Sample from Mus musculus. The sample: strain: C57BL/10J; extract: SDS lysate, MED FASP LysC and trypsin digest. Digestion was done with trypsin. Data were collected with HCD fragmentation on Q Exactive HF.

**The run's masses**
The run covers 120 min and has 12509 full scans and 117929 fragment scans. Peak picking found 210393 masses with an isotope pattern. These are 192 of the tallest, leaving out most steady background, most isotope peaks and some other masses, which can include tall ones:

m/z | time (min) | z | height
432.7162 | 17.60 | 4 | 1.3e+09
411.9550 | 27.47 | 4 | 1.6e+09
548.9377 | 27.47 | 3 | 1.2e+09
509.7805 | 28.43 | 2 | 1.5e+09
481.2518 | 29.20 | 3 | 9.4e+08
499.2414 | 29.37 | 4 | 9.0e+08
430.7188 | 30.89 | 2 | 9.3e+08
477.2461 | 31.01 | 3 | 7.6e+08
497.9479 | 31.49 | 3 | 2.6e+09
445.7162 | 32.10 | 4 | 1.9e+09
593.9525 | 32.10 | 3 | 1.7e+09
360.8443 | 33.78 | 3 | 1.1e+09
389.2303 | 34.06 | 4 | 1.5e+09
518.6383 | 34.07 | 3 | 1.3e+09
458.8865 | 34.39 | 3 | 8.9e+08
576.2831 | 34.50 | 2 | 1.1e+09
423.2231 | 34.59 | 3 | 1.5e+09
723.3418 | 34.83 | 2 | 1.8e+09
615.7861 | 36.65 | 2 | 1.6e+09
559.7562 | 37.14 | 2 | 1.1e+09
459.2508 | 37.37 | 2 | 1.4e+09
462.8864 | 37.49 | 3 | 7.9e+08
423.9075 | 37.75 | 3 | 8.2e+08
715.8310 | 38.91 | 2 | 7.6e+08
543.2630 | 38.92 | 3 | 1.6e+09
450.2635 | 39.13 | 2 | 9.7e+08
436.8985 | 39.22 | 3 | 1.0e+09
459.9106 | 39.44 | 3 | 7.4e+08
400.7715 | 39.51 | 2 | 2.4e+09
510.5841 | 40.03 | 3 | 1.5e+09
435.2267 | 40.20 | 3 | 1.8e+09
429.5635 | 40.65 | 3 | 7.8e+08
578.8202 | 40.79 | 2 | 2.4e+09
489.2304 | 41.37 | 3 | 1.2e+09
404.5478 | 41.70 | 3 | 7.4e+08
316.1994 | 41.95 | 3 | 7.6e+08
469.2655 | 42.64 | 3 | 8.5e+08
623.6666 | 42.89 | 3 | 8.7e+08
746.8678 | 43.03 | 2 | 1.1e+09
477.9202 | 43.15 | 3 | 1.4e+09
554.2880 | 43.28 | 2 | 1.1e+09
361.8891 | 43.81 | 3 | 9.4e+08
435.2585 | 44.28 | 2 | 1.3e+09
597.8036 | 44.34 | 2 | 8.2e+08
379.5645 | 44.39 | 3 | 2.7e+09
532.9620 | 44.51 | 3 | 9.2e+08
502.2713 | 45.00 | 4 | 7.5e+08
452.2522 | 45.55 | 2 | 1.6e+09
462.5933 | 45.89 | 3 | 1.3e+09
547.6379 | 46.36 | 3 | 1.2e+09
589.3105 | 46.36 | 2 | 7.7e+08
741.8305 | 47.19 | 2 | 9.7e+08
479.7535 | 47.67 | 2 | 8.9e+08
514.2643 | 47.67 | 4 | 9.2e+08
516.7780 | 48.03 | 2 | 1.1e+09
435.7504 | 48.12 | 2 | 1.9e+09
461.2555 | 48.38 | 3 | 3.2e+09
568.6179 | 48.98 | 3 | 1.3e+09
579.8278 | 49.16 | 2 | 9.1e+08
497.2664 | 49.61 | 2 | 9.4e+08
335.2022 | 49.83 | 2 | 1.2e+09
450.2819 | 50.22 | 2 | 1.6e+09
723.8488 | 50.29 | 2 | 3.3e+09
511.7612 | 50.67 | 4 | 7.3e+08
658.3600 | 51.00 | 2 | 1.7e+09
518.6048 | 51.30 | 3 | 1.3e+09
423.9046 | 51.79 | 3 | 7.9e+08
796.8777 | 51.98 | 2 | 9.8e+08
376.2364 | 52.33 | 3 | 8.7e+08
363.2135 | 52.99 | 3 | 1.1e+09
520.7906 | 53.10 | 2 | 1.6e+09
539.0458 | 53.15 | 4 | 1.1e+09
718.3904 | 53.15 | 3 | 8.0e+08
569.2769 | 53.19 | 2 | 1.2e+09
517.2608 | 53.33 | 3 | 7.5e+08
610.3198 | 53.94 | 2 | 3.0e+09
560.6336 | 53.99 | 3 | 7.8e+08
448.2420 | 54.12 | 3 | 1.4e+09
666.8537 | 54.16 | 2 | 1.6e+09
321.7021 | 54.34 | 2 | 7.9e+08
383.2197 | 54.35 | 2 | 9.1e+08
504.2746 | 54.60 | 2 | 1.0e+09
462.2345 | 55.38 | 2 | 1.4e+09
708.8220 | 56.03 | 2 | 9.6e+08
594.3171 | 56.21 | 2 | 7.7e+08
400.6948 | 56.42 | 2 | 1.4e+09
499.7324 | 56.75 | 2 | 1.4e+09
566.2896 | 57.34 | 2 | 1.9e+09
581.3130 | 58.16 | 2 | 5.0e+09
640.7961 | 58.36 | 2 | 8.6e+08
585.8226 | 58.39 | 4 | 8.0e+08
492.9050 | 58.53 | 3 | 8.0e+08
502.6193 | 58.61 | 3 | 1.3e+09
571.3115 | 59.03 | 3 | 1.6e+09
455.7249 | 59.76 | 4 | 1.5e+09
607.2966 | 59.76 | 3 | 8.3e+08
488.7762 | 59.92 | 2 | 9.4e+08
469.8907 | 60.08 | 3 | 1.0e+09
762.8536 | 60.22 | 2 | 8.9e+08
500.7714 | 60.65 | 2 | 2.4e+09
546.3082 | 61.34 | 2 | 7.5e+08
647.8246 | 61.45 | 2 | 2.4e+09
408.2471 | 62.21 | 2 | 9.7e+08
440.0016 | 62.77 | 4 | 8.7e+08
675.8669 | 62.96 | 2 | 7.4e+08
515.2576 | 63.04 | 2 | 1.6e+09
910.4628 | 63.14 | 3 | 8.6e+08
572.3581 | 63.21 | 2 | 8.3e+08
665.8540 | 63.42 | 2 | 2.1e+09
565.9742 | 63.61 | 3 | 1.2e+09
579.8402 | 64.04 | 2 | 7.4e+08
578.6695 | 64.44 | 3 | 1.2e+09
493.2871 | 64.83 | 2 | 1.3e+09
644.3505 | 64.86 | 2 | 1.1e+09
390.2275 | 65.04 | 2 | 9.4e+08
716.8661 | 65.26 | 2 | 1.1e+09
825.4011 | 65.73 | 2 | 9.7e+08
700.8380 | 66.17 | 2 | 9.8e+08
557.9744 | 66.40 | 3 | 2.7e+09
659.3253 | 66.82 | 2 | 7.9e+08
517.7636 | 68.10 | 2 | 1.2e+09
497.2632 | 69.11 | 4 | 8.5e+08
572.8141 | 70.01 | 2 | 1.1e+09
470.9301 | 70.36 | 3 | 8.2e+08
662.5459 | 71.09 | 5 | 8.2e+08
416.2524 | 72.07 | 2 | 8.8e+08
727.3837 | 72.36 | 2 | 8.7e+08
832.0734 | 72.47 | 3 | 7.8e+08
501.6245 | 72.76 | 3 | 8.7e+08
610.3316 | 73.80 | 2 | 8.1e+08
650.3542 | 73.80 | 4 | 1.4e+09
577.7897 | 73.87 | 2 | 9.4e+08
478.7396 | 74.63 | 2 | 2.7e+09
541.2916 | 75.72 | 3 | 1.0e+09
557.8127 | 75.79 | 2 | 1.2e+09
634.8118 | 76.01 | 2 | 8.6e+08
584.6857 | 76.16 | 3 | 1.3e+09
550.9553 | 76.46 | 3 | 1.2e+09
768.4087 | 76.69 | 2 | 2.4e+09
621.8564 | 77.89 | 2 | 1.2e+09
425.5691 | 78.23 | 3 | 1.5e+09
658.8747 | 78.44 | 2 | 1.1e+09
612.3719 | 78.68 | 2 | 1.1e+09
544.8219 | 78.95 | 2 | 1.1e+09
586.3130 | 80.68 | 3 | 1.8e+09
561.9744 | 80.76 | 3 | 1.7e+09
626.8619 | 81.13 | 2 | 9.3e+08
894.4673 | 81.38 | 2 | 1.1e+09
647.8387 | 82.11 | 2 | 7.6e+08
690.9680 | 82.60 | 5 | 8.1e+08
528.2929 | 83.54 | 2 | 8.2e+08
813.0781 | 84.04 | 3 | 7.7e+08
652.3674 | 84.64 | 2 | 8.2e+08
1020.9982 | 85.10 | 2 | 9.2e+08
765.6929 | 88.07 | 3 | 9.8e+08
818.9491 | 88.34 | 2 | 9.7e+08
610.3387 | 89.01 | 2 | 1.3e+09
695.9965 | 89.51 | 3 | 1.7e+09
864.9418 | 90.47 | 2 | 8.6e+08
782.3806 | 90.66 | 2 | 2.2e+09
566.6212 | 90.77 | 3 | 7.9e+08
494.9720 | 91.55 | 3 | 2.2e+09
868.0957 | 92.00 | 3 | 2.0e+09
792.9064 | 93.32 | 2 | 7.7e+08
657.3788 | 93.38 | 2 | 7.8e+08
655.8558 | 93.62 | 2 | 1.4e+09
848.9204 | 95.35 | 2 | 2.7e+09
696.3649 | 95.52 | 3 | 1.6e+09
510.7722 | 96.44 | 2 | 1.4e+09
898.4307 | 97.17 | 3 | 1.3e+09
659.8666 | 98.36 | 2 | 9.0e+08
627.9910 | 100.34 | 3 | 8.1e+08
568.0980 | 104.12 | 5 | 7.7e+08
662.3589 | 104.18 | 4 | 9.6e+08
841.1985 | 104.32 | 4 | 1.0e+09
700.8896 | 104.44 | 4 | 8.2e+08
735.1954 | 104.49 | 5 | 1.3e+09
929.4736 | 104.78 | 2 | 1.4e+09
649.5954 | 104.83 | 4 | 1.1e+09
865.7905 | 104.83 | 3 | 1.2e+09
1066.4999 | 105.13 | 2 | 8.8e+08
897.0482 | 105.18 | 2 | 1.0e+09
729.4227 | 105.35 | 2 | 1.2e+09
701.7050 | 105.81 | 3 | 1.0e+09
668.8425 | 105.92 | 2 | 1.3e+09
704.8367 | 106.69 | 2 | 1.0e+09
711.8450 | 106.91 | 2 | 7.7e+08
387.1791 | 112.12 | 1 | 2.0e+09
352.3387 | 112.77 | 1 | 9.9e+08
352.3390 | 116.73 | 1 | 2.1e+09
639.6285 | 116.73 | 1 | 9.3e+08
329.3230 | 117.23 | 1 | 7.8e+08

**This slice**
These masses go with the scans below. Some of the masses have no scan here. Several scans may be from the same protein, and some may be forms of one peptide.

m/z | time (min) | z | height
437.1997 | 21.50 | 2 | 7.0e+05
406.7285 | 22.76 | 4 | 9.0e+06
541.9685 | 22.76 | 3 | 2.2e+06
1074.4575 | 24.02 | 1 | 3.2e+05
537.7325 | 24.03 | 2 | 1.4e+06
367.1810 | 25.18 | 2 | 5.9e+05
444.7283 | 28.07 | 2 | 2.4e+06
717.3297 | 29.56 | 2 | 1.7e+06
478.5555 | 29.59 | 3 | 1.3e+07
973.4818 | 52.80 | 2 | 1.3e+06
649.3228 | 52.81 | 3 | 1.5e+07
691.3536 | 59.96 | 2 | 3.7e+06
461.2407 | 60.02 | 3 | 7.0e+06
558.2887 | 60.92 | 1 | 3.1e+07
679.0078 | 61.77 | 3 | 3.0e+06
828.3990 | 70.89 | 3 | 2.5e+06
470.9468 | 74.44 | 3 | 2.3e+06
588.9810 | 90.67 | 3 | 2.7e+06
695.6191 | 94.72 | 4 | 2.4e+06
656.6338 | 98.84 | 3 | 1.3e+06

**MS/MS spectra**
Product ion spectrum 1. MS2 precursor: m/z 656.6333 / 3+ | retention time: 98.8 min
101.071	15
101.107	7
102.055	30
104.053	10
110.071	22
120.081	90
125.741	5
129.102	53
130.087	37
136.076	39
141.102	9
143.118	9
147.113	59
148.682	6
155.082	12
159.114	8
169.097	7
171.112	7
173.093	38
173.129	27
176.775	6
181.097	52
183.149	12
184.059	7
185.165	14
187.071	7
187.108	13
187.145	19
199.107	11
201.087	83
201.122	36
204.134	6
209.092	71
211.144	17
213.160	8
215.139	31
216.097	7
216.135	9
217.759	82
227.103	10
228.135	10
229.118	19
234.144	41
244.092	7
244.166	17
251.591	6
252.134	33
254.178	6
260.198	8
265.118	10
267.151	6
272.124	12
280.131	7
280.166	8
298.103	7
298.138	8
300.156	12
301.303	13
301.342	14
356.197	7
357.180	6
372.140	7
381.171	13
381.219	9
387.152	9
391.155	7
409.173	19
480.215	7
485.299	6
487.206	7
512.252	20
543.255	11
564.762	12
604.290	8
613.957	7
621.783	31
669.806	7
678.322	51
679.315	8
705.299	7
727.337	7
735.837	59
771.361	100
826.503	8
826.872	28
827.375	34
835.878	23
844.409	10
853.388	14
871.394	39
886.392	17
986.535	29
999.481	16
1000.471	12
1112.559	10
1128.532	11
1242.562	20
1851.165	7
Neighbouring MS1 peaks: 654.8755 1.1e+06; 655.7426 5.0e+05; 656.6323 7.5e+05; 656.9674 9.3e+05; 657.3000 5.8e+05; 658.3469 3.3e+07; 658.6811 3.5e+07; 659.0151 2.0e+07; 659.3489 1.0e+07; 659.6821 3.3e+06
Potential peptides:
- EPAEADINELCRDMFSK (confidence 0.99)
Protein: Biogenesis of lysosome-related organelles complex 1 subunit 2 (Bloc1s2, Q9CWG9)
Peak annotations:
y13++: 771.36
imm F: 120.08
internal AE: 201.09
b2-H2O+: 209.09
y12++: 735.84
y1+: 147.11
y1-H2O+: 129.10
y11++: 678.32
y2+: 234.14
y15++: 871.39
internal AE-CO: 173.09
y1-NH3+: 130.09
internal DI-CO: 201.12
y14-NH3++: 827.38
y10++: 621.78
a1+: 102.06
y14-H2O++: 826.87
y14++: 835.88
y10+: 1242.56
y4+: 512.25
internal DI: 229.12
b4-H2O+: 409.17
y7+: 886.39
y8+: 999.48
y9++: 564.76
internal AEA: 272.12
internal ADI: 300.16
y9+: 1128.53
a2+: 199.11
b2+: 227.10
internal IN: 228.14
imm M: 104.05
internal AEAD: 387.15
y3+: 381.22
y2-H2O+: 216.14
internal PA-CO: 141.10
b3+: 298.14
b5-H2O+: 480.22
internal NE-CO: 216.10
imm K: 101.11
internal PA: 169.10
b3-H2O+: 280.13
internal NE: 244.09
internal AD: 187.07
y11-NH3++: 669.81
internal INE: 357.18

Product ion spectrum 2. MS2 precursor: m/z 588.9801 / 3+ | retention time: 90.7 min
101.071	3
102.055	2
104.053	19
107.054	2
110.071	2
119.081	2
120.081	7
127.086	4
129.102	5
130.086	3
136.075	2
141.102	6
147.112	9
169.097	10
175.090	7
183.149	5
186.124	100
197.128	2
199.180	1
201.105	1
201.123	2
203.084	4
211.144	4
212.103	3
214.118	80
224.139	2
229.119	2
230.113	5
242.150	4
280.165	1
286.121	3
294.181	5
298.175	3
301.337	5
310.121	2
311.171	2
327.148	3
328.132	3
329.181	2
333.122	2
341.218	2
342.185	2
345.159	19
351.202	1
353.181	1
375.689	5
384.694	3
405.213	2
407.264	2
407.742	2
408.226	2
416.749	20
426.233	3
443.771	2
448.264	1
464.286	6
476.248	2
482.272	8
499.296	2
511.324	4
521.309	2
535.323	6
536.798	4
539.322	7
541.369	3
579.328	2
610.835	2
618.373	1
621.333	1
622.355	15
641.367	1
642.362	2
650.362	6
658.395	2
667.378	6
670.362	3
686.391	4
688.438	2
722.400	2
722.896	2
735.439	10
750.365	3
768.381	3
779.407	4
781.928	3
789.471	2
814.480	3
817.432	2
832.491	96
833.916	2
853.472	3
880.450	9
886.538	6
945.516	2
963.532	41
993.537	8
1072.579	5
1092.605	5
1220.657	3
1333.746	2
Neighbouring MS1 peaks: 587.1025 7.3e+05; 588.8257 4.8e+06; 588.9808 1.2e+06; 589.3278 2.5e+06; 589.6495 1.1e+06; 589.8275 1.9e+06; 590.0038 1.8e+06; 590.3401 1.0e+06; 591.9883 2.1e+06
Potential peptides:
- VCTQLQVLTEAFREK (confidence 0.90)
Protein: Peflin (Pef1, Q8BFY6)
Peak annotations:
y7+: 880.45
y1+: 147.11
y8+: 993.54
a2+: 175.09
imm F: 120.08
y11++: 667.38
y5+: 650.36
y1-H2O+: 129.10
y9+: 1092.61
b2+: 203.08
y6+: 779.41
y10+: 1220.66
imm Q: 101.07
b3-H2O+: 286.12
y1-NH3+: 130.09
y13++: 781.93
y12-NH3++: 722.90
y10++: 610.84
y11+: 1333.75
imm E: 102.06
y12-H2O++: 722.40
y4+: 579.33
Apparently also in the isolation window: NVMPLSAGLFK (2+), giving b2+ 214.12, y2+ 294.18, b3+ 345.16, y3+ 407.26, y4+ 464.29, y5+ 535.32, y6+ 622.36, y7+ 735.44, y8+ 832.49, y9+ 963.53

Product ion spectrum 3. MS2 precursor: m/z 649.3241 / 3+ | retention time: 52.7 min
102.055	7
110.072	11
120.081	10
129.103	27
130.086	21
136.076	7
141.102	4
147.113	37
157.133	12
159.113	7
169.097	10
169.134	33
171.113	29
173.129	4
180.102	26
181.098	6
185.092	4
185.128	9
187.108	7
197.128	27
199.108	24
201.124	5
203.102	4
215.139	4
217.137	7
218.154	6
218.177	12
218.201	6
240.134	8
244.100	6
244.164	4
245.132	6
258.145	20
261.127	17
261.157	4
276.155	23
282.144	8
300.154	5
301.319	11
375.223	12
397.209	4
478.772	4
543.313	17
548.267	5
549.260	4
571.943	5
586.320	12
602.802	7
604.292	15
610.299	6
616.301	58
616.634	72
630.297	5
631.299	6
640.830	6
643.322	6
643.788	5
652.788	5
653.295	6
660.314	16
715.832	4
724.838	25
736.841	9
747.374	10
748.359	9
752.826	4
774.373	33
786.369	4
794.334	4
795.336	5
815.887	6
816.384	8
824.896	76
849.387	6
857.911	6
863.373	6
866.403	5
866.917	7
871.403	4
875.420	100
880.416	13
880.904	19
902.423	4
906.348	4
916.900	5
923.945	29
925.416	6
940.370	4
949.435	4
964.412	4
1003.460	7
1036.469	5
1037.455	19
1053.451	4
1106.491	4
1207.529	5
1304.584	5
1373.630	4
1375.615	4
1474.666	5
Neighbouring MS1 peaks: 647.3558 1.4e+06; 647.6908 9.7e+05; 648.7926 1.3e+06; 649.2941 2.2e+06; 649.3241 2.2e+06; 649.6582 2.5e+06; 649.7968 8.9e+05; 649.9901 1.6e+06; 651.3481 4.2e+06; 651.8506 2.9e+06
Potential peptides:
- VPTTVEDRVSDCTPAVEK (confidence 0.99)
Protein: Golgi reassembly-stacking protein 2 (Gorasp2, Q99JX3)
Peak annotations:
y16++: 875.42
y15++: 824.90
y17+++ M+1: 616.63
y17+++: 616.30
y1+: 147.11
a2+: 169.13
y14++: 774.37
y17++: 923.95
internal AV: 171.11
y1-H2O+: 129.10
b2+: 197.13
y13++: 724.84
internal PT: 199.11
y2+: 276.16
y1-NH3+: 130.09
y2-H2O+: 258.15
y5+: 543.31
y12++: 660.31
y3+: 375.22
y7+: 747.37
internal PA: 169.10
internal PTT-H2O: 282.14
y15-NH3++: 816.38
imm E: 102.06
internal VS: 187.11
internal VS-CO: 159.11
y11++: 602.80
internal PT-H2O: 181.10
precursor-H2O+++: 643.32
y15-H2O++: 815.89
internal TV: 201.12
internal PTT: 300.15
internal TT-H2O: 185.09
y9+: 949.44
internal PAVE: 397.21
internal TT: 203.10
y13-H2O++: 715.83
internal TV-CO: 173.13
internal PA-CO: 141.10
b15++: 786.37

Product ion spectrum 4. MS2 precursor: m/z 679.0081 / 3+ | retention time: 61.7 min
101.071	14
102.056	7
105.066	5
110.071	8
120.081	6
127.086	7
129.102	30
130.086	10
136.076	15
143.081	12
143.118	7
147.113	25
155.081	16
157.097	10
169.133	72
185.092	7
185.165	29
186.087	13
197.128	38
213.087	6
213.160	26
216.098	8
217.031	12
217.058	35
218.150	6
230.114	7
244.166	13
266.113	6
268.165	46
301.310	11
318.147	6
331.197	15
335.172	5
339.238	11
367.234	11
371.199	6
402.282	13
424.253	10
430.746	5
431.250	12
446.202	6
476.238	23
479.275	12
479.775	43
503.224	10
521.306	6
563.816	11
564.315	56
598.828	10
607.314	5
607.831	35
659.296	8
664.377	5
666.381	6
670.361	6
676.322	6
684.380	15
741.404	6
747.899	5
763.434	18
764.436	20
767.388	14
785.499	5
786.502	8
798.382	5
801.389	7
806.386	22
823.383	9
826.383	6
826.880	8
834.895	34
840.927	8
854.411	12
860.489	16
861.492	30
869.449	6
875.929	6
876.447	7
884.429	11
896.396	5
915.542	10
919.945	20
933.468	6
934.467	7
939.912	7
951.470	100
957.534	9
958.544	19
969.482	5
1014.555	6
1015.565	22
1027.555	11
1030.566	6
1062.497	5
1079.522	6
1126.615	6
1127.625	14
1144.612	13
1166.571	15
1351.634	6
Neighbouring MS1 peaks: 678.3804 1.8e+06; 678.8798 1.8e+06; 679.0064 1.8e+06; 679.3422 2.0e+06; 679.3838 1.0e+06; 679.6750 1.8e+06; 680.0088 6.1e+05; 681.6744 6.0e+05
Potential peptides:
- PVAVGPYGQSQPSCFDRVK (confidence 0.99)
Protein: Reactive oxygen species modulator 1 (Romo1, P60603)
Peak annotations:
y8+: 951.47
a2+: 169.13
b3+: 268.17
b2+: 197.13
y15++: 834.90
y1-H2O+: 129.10
y1+: 147.11
y8++: 476.24
y14++: 806.39
y17++: 919.95
internal GP: 155.08
imm Y: 136.08
b7+: 684.38
y10+: 1166.57
y6+: 767.39
imm Q: 101.07
internal GQ: 186.09
y3+: 402.28
y7+: 854.41
y16++: 884.43
b4+: 367.23
a4+: 339.24
b5+: 424.25
internal VG: 157.10
y1-NH3+: 130.09
internal QS: 216.10
y15-NH3++ M+1: 826.88
internal PS: 185.09
y8-H2O+ M+1: 934.47
internal GP-CO: 127.09
y8-H2O+: 933.47
b8+: 741.40
y15-NH3++: 826.38
y9+: 1079.52
b6+: 521.31
b9+: 869.45
y12++: 676.32
internal GPY: 318.15
y16-NH3++: 875.93
imm F: 120.08
internal PYGQ: 446.20
y12+: 1351.63
y18++: 969.48
y9-NH3+: 1062.50
y5+: 664.38

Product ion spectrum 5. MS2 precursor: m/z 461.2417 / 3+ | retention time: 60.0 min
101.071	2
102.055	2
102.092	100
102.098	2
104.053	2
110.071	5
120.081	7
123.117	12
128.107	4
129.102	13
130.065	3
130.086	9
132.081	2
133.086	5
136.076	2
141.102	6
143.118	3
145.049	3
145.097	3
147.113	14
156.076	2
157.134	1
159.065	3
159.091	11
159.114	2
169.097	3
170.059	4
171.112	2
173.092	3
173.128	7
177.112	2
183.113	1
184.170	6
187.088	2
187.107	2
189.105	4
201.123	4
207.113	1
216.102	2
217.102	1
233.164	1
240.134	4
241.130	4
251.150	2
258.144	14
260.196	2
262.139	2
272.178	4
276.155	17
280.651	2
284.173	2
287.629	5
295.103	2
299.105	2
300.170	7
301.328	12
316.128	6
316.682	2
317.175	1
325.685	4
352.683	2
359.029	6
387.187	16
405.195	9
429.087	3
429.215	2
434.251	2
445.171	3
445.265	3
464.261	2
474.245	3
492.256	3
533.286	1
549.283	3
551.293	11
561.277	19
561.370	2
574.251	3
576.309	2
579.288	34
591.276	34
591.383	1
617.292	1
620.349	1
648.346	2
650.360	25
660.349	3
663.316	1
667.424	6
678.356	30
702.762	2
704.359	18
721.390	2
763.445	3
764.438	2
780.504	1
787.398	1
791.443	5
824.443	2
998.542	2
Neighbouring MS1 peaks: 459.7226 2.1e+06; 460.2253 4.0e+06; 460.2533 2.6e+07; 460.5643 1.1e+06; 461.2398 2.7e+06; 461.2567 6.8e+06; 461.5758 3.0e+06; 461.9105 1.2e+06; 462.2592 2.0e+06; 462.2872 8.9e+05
Potential peptides:
- TRFSSVLWEEK (confidence 0.99)
Protein: Dehydrogenase/reductase SDR family member 4 (Dhrs4, Q99LB2)
Peak annotations:
y4+: 591.28
b5+: 579.29
b6+: 678.36
a6+: 650.36
b5-H2O+: 561.28
y5+: 704.36
y2+: 276.16
y3-H2O+: 387.19
y1+: 147.11
y2-H2O+: 258.14
y1-H2O+: 129.10
imm W: 159.09
a5+: 551.29
y1-NH3+: 130.09
y3+: 405.20
imm F: 120.08
internal LW: 300.17
internal WE: 316.13
y4-NH3++: 287.63
b7+: 791.44
b2-NH3+: 241.13
internal SV-H2O: 169.10
b6-H2O+: 660.35
a7+: 763.45
internal WEE: 445.17
b4-H2O+: 474.25
b4+: 492.26
y4-NH3+: 574.25
imm E: 102.06
internal SV: 187.11
a4+: 464.26
internal LWE: 429.22
internal SV-CO: 159.11
y5++: 352.68

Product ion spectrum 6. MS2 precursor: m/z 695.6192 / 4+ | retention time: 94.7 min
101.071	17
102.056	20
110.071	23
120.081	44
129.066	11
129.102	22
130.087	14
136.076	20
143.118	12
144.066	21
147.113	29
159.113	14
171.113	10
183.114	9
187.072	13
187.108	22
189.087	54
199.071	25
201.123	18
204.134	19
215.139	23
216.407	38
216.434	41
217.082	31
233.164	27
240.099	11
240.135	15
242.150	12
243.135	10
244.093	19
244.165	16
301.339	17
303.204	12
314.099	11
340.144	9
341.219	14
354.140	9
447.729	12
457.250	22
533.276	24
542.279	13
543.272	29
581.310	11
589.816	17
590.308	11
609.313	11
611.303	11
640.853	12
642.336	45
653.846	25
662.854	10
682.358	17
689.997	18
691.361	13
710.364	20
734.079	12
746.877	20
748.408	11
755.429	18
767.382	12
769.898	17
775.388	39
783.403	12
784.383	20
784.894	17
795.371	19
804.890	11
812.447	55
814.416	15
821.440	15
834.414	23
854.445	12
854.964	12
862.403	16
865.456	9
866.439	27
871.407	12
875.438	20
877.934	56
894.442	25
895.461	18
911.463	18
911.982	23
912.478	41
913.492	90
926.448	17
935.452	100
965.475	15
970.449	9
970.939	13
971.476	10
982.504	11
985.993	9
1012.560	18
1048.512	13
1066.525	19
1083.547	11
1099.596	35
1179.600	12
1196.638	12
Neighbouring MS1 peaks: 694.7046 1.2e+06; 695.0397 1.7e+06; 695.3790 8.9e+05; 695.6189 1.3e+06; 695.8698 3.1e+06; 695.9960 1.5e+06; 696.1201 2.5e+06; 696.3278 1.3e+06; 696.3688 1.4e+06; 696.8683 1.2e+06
Potential peptides:
- QQNVDRAVATLQGEGLSVTGIVCHVGK (confidence 0.99)
Protein: Dehydrogenase/reductase SDR family member 4 (Dhrs4, Q99LB2)
Peak annotations:
y9+: 913.49
y8+: 812.45
y6+: 642.34
b15-H2O++: 775.39
y11+: 1099.60
y5+: 543.27
y1+: 147.11
b12-H2O++: 653.85
b8-NH3+: 894.44
b10-H2O++: 533.28
internal TL: 215.14
imm H: 110.07
y2-NH3+: 187.11
y1-H2O+: 129.10
y9++: 457.25
b14-H2O++: 746.88
imm E: 102.06
b15++: 784.38
b17-H2O++: 875.44
internal GEG: 244.09
b7-NH3+: 795.37
b10-NH3+: 1066.53
y2+: 204.13
b8+: 911.46
internal LS: 201.12
y7+: 755.43
y10+: 1012.56
b11-H2O++: 589.82
b13-H2O++: 682.36
a1+: 101.07
b9-NH3+: 965.48
y1-NH3+: 130.09
b10++: 542.28
b13++: 691.36
internal GE: 187.07
y16-H2O++: 783.40
internal AV-CO: 143.12
b11-NH3+: 1179.60
y3+: 303.20
b11+: 1196.64
internal LQ: 242.15
b8-NH3++: 447.73
b9+: 982.50
b10+: 1083.55
b11-NH3++: 590.31
b2-NH3+: 240.10
internal AV: 171.11
b12++: 662.85
internal VCH: 340.14
b3-NH3+: 354.14
internal LS-H2O: 183.11

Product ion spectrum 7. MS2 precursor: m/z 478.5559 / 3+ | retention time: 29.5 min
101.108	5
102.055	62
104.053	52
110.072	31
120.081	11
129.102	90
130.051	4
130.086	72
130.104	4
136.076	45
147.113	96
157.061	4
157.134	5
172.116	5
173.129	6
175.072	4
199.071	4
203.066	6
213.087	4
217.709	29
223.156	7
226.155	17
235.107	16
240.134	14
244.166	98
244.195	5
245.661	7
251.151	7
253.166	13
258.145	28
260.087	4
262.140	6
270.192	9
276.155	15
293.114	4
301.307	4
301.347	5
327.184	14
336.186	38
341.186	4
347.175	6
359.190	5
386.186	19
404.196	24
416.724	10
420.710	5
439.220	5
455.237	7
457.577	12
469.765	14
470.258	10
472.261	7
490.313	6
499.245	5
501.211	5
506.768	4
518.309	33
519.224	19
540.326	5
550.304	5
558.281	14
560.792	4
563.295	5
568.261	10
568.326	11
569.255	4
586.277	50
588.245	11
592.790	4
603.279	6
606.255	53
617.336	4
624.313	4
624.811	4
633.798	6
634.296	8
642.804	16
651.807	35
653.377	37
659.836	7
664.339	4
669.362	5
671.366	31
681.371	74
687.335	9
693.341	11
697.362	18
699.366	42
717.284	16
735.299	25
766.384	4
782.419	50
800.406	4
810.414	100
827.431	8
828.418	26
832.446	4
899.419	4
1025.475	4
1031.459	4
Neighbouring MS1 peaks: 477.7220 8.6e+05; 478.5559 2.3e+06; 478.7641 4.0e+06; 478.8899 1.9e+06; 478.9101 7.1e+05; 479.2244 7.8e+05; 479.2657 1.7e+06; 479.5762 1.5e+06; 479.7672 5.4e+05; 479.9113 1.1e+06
Potential peptides:
- MPRGGSLESDGCPK (confidence 0.99)
Protein: Methyl-CpG-binding protein 2 (Mecp2, Q9Z2D6)
Peak annotations:
y2+: 244.17
y1+: 147.11
y1-H2O+: 129.10
y1-NH3+: 130.09
imm E: 102.06
y6+: 606.26
imm M: 104.05
b6+: 586.28
b7+: 699.37
y13++: 651.81
a7+: 671.37
internal GSL: 258.15
y7+: 735.30
y4+: 404.20
y5+: 519.22
y4-H2O+: 386.19
y2-H2O+: 226.16
y13-H2O++: 642.80
y7-H2O+: 717.28
internal GSL-H2O: 240.13
a6+: 558.28
y6-H2O+: 588.25
b6-H2O+: 568.26
internal PRGGS: 455.24
y3+: 347.18
y12++: 603.28
y5-H2O+: 501.21
b5+: 499.25
imm K: 101.11
b6-NH3+: 569.26
internal SDG: 260.09
y1-H2O+ M+1: 130.10

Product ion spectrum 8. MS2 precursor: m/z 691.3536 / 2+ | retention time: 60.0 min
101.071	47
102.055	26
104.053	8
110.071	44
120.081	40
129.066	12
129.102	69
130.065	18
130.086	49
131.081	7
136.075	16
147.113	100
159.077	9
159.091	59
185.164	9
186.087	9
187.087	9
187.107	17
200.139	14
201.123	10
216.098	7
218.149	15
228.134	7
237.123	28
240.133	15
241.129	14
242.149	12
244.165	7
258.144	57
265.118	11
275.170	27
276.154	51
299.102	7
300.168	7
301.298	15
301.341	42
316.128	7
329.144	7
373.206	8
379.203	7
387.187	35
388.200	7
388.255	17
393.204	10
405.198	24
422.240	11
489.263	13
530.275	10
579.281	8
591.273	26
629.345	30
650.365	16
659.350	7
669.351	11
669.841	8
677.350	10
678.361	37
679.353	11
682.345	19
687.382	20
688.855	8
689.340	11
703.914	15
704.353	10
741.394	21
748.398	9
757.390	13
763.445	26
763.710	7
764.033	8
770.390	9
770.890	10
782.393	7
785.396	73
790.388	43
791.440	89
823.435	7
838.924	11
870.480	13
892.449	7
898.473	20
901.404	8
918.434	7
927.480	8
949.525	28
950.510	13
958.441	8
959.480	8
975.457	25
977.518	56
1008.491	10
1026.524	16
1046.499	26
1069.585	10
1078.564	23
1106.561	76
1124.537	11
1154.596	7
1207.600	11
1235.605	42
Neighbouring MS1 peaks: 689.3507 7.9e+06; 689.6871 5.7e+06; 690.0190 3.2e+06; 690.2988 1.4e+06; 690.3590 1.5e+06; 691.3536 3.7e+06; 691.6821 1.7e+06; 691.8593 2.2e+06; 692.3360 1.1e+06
The same neutral mass as scan 5, at another charge and at about the same time. Recurring here: that scan's b6+, b7+, y1+, y2+, y3+ and y4+.
Potential peptides:
- TRFSSVLWEEK (confidence 0.90)
Protein: Dehydrogenase/reductase SDR family member 4 (Dhrs4, Q99LB2)
Peak annotations:
y1+: 147.11
b7+: 791.44
b9+: 1106.56
y1-H2O+: 129.10
imm W: 159.09
y2-H2O+: 258.14
b8+: 977.52
y2+: 276.15
y1-NH3+: 130.09
b10+: 1235.61
imm F: 120.08
b6+: 678.36
y3-H2O+: 387.19
a8+: 949.53
y4+: 591.27
imm E: 102.06
a7+: 763.45
y3+: 405.20
a9+: 1078.56
a6+: 650.37
b2-NH3+: 241.13
b8++: 489.26
y8-H2O+: 959.48
b3-NH3+: 388.20

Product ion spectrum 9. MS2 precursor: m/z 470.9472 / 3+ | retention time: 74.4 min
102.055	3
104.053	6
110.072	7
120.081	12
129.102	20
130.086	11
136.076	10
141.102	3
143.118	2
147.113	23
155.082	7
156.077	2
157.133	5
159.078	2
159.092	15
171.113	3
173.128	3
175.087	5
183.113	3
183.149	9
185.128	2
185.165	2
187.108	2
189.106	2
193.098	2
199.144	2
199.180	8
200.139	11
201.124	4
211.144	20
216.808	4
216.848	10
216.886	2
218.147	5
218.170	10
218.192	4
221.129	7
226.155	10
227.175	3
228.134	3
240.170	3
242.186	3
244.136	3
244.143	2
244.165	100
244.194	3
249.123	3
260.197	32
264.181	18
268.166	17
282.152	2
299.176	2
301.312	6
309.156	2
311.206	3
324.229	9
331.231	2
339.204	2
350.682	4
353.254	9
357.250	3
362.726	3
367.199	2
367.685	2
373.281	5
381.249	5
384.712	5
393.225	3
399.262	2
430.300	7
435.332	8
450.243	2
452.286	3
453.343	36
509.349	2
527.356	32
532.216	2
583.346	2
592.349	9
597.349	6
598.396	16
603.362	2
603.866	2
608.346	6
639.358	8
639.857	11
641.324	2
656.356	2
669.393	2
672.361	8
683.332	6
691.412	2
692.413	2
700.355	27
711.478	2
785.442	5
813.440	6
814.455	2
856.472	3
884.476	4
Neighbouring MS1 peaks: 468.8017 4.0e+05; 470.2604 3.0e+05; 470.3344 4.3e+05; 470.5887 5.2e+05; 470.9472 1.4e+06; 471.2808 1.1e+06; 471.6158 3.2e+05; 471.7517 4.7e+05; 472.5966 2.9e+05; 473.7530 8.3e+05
Potential peptides:
- NIRVNCLAPGLIK (confidence 0.99)
Protein: Dehydrogenase/reductase SDR family member 4 (Dhrs4, Q99LB2)
Peak annotations:
y2+: 260.20
y5+: 527.36
b6+: 700.36
y1+: 147.11
y1-H2O+: 129.10
y5++: 264.18
internal PGL: 268.17
y6+: 598.40
y1-NH3+: 130.09
a2+: 200.14
y11++: 592.35
a6+: 672.36
y4+: 430.30
b5+: 597.35
b7+: 813.44
b6-NH3+: 683.33
internal PGLI: 381.25
y3+: 373.28
a7+: 785.44
b6++: 350.68
b8+: 884.48
y2-H2O+: 242.19
b2+: 228.13
b5++: 299.18
internal LAPG: 339.20
y7+: 711.48

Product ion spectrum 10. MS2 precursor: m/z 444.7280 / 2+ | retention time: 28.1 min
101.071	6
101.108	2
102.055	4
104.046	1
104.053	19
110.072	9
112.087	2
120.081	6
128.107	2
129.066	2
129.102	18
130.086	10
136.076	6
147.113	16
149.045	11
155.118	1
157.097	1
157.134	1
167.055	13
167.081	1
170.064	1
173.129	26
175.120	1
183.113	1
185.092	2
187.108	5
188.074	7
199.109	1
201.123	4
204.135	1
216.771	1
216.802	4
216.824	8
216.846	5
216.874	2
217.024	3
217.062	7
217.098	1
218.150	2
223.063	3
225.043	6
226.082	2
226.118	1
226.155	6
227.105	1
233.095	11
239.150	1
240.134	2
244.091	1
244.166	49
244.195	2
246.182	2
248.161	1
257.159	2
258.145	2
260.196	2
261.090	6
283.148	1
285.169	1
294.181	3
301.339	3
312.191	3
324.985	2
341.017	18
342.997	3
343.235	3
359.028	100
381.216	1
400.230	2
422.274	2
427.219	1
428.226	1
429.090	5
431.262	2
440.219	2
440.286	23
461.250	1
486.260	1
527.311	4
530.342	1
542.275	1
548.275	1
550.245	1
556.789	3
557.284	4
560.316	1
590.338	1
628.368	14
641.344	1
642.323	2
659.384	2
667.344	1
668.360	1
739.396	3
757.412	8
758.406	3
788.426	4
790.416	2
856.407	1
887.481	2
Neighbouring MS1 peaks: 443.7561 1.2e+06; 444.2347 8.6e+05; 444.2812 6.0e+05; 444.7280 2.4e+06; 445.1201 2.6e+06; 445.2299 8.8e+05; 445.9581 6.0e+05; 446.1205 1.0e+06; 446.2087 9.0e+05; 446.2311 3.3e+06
Potential peptides:
- METSPPVK (confidence 0.99)
Protein: Versican core protein (Vcan, Q62059)
Peak annotations:
y4+: 440.29
imm M: 104.05
y1-H2O+: 129.10
y1+: 147.11
y6+: 628.37
a2+: 233.10
y1-NH3+: 130.09
y7+: 757.41
b2+: 261.09
y5+: 527.31
imm E: 102.06
y7-H2O+: 739.40
internal PPV: 294.18
y3+: 343.24
y2+: 246.18
y4-H2O+: 422.27
imm K: 101.11
internal SPPV: 381.22

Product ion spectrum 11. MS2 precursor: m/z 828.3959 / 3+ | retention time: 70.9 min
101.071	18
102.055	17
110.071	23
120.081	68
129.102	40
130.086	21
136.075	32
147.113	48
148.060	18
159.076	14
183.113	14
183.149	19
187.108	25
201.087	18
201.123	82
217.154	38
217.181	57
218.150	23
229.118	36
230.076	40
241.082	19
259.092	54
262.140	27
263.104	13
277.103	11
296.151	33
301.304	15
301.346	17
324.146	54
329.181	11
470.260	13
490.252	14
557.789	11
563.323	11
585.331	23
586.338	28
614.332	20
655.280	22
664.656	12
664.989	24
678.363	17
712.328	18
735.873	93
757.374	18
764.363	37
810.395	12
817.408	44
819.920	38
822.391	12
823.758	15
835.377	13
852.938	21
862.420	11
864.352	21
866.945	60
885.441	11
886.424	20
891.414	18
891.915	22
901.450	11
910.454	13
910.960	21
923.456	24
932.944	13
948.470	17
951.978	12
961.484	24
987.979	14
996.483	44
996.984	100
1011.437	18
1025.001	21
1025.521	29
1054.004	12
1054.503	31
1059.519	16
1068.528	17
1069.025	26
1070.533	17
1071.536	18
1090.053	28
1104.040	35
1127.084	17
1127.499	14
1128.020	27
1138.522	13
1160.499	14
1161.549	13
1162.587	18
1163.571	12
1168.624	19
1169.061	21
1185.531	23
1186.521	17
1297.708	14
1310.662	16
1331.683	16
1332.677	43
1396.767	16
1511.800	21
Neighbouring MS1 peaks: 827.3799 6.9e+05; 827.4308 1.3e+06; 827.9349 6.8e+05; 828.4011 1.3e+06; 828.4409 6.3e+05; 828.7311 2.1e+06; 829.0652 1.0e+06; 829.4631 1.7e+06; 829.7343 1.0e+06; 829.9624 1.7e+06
Potential peptides:
- MSRRAEAQALLQDYVSTQSAEE (confidence 0.99)
Protein: Alanyl-tRNA editing protein Aarsd1 (Aarsd1, Q3THG9)
Peak annotations:
b13++: 735.87
b15++: 866.95
y2-H2O+: 259.09
b14++: 817.41
b20++: 1104.04
imm Y: 136.08
b19++ M+1: 1069.03
b16++ M+1: 910.96
b18++: 1025.00
b11++: 614.33
imm Q: 101.07
y1+: 148.06
b19++: 1068.53
b12++: 678.36
imm E: 102.06
b19-H2O++: 1059.52
b16++: 910.45
precursor-H2O+++: 822.39
b17-H2O++: 951.98
b16-H2O++: 901.45
y2+: 277.10
b10++: 557.79

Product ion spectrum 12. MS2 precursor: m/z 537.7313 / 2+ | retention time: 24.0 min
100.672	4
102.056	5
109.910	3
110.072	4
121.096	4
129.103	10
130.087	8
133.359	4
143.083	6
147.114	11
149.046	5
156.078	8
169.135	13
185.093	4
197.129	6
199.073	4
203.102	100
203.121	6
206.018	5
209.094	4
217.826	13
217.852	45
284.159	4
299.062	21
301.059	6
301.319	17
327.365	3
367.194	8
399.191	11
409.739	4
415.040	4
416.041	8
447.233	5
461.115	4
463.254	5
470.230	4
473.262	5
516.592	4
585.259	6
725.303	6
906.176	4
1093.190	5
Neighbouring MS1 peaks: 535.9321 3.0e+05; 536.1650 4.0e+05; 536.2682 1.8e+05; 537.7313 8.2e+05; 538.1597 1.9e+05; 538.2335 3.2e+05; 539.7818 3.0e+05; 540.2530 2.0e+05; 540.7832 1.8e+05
Potential peptides:
- PVSDADASEPS (confidence 0.99)
Protein: Golgi reassembly-stacking protein 2 (Gorasp2, Q99JX3)
Peak annotations:
y2+: 203.10
a2+: 169.14
b4+: 399.19
b8-H2O+: 725.30
b2+: 197.13
b6+: 585.26
imm E: 102.06
b5+: 470.23
b3+: 284.16
y2-H2O+: 185.09

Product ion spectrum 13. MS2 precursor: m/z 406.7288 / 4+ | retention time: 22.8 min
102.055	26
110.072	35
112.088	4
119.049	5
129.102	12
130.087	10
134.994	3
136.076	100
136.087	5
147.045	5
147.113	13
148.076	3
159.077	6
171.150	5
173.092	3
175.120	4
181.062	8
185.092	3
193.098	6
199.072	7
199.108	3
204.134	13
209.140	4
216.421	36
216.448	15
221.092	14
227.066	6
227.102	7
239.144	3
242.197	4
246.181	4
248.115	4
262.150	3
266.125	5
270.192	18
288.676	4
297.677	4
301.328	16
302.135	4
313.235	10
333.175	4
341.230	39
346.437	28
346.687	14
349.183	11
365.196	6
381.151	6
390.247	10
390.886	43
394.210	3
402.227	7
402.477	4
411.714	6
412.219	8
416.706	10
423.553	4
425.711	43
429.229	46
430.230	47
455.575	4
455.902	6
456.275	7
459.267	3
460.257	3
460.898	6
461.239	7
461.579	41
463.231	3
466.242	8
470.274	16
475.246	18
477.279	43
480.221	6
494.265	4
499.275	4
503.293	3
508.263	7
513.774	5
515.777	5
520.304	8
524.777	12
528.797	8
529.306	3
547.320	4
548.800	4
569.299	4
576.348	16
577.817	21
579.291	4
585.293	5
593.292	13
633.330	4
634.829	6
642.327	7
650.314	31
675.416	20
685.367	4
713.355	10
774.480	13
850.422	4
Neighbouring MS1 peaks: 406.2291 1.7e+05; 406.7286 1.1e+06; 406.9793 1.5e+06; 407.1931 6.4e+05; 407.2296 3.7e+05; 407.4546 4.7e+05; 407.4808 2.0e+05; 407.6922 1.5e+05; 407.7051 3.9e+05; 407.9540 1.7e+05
Potential peptides:
- RLAEDGAHVVVSSRK (confidence 0.99)
Protein: Dehydrogenase/reductase SDR family member 4 (Dhrs4, Q99LB2)
Peak annotations:
b8++: 425.71
y4+: 477.28
b3+: 341.23
imm H: 110.07
imm E: 102.06
y11++: 577.82
y6+: 675.42
b2+: 270.19
b9++: 475.25
y5+: 576.35
b4+: 470.27
y7+: 774.48
y1+: 147.11
y1-H2O+: 129.10
b10++: 524.78
b7+: 713.36
b8-H2O++: 416.71
a3+: 313.24
y3+: 390.25
y1-NH3+: 130.09
b12+++: 412.22
y10++: 520.30
b9-H2O++: 466.24
precursor-H2O++++: 402.23
y8++: 456.28
b6+: 642.33
internal GAHV: 365.20
internal DGAH: 381.15
b5+: 585.29
b10-H2O++: 515.78
internal GAH: 266.13
y12-H2O++: 633.33
imm R-NH3: 112.09
a2+: 242.20
a7+: 685.37
b8+: 850.42
y11-NH3++: 569.30
precursor-NH3++++: 402.48
y5++: 288.68
y4++: 239.14
y4-H2O+: 459.27
y4-NH3+: 460.26

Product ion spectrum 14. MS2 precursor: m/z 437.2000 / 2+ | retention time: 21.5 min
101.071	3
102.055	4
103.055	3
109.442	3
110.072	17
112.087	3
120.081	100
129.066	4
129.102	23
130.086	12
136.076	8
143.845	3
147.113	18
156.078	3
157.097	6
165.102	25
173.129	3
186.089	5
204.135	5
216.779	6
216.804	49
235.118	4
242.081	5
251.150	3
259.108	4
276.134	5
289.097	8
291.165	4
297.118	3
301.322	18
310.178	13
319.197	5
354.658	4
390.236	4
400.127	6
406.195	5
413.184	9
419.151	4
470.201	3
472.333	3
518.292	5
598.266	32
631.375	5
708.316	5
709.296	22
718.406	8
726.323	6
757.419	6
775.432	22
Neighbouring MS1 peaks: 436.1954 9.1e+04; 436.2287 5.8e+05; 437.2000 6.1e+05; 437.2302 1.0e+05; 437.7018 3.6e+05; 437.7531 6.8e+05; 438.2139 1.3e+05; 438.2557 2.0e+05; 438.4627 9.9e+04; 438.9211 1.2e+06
Potential peptides:
- FQGQCYK (confidence 0.99)
Protein: Versican core protein (Vcan, Q62059)
Peak annotations:
imm F: 120.08
y5+: 598.27
y1-H2O+: 129.10
y6-NH3+: 709.30
y1+: 147.11
y2+: 310.18
y1-NH3+: 130.09
y3+: 413.18
imm Y: 136.08
internal GQC: 289.10
y6+: 726.32
internal QG: 186.09
b2+: 276.13
b2-NH3+: 259.11
imm Q: 101.07
Apparently also in the isolation window: VGSLQATAK (2+), giving b2+ 157.10, y3+ 319.20, y4+ 390.24, y5+ 518.29, y6+ 631.38, y7+ 718.41, y8+ 775.43

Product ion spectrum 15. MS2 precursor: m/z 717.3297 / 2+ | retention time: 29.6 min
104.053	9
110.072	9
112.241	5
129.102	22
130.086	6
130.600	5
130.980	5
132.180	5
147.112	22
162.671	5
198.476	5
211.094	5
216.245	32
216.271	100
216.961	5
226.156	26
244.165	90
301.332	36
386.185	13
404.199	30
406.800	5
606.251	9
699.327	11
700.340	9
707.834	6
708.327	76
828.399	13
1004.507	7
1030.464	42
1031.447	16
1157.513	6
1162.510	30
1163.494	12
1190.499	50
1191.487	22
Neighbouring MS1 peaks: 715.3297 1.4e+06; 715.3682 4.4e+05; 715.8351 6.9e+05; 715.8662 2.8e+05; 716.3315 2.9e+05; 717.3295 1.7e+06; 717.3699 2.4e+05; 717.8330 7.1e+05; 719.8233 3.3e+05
The same neutral mass as scan 7, at another charge and at about the same time. The peaks in common include scan 7's y1+, y2+, y4+ and y6+.
Potential peptides:
- MPRGGSLESDGCPK (confidence 0.90)
Protein: Methyl-CpG-binding protein 2 (Mecp2, Q9Z2D6)
Peak annotations:
y2+: 244.17
precursor-H2O++: 708.33
b12+: 1190.50
b10+: 1030.46
y4+: 404.20
y2-H2O+: 226.16
y1-H2O+: 129.10
y1+: 147.11
y11-H2O+: 1031.45
y4-H2O+: 386.19
b8+: 828.40
y6+: 606.25
imm M: 104.05
y1-NH3+: 130.09
b2-H2O+: 211.09

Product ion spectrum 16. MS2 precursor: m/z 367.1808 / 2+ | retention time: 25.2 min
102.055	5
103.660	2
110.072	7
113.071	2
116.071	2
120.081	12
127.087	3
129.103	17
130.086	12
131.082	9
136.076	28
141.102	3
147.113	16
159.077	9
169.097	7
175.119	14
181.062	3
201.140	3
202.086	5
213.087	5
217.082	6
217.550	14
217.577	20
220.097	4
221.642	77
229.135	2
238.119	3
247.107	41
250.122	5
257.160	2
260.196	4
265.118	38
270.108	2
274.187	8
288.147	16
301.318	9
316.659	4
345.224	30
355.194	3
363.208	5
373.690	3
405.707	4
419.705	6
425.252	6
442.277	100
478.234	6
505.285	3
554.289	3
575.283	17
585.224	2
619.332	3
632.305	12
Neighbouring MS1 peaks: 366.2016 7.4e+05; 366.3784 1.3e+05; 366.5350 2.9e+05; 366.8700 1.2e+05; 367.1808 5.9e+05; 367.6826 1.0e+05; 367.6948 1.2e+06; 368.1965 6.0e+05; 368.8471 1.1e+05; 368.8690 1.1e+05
Potential peptides:
- TGPDLCK (confidence 0.99)
Protein: a variant or close relative of Versican core protein (Vcan, Q62059)
Peak annotations:
y1-H2O+: 129.10
y5+: 575.28
y5++: 288.15
y1+: 147.11
y6+: 632.31
y1-NH3+: 130.09
a2+: 131.08
b2+: 159.08
y4+: 478.23
y2+: 250.12
y3+: 363.21
y6++: 316.66
b3-H2O+: 238.12

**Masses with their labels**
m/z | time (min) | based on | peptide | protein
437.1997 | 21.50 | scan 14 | FQGQCYK | Vcan
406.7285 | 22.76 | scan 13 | RLAEDGAHVVVSSRK | Dhrs4
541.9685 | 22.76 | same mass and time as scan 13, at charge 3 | RLAEDGAHVVVSSRK | Dhrs4
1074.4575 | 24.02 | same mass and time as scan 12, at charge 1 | PVSDADASEPS | Gorasp2
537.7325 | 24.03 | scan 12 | PVSDADASEPS | Gorasp2
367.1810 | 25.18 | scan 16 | TGPDLCK | a variant or close relative of Vcan
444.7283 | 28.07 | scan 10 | METSPPVK | Vcan
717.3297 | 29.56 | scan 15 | MPRGGSLESDGCPK | Mecp2
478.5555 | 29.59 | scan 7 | MPRGGSLESDGCPK | Mecp2
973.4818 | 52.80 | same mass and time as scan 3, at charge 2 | VPTTVEDRVSDCTPAVEK | Gorasp2
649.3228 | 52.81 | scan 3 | VPTTVEDRVSDCTPAVEK | Gorasp2
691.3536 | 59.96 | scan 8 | TRFSSVLWEEK | Dhrs4
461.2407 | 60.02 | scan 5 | TRFSSVLWEEK | Dhrs4
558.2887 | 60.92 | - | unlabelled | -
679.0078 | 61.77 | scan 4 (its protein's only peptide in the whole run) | PVAVGPYGQSQPSCFDRVK | Romo1 (rests on one peptide)
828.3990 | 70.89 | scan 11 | MSRRAEAQALLQDYVSTQSAEE | Aarsd1
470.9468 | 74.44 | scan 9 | NIRVNCLAPGLIK | Dhrs4
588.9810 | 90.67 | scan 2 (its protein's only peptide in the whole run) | VCTQLQVLTEAFREK | Pef1 (rests on one peptide)
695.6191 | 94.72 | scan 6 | QQNVDRAVATLQGEGLSVTGIVCHVGK | Dhrs4
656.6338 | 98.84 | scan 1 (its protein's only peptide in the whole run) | EPAEADINELCRDMFSK | Bloc1s2 (rests on one peptide)

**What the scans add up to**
- Scans 3 and 12: 2 peptides of Golgi reassembly-stacking protein 2 (Gorasp2, Q99JX3). These scans cover residues 423-451 of its 451 residues.
- Scans 5, 6, 8, 9 and 13: 4 peptides of Dehydrogenase/reductase SDR family member 4 (Dhrs4, Q99LB2). These scans cover residues 52-93 and 205-228 of its 279 residues.
- Scans 10, 14 and 16: 3 peptides of Versican core protein (Vcan, Q62059) or of its close relatives.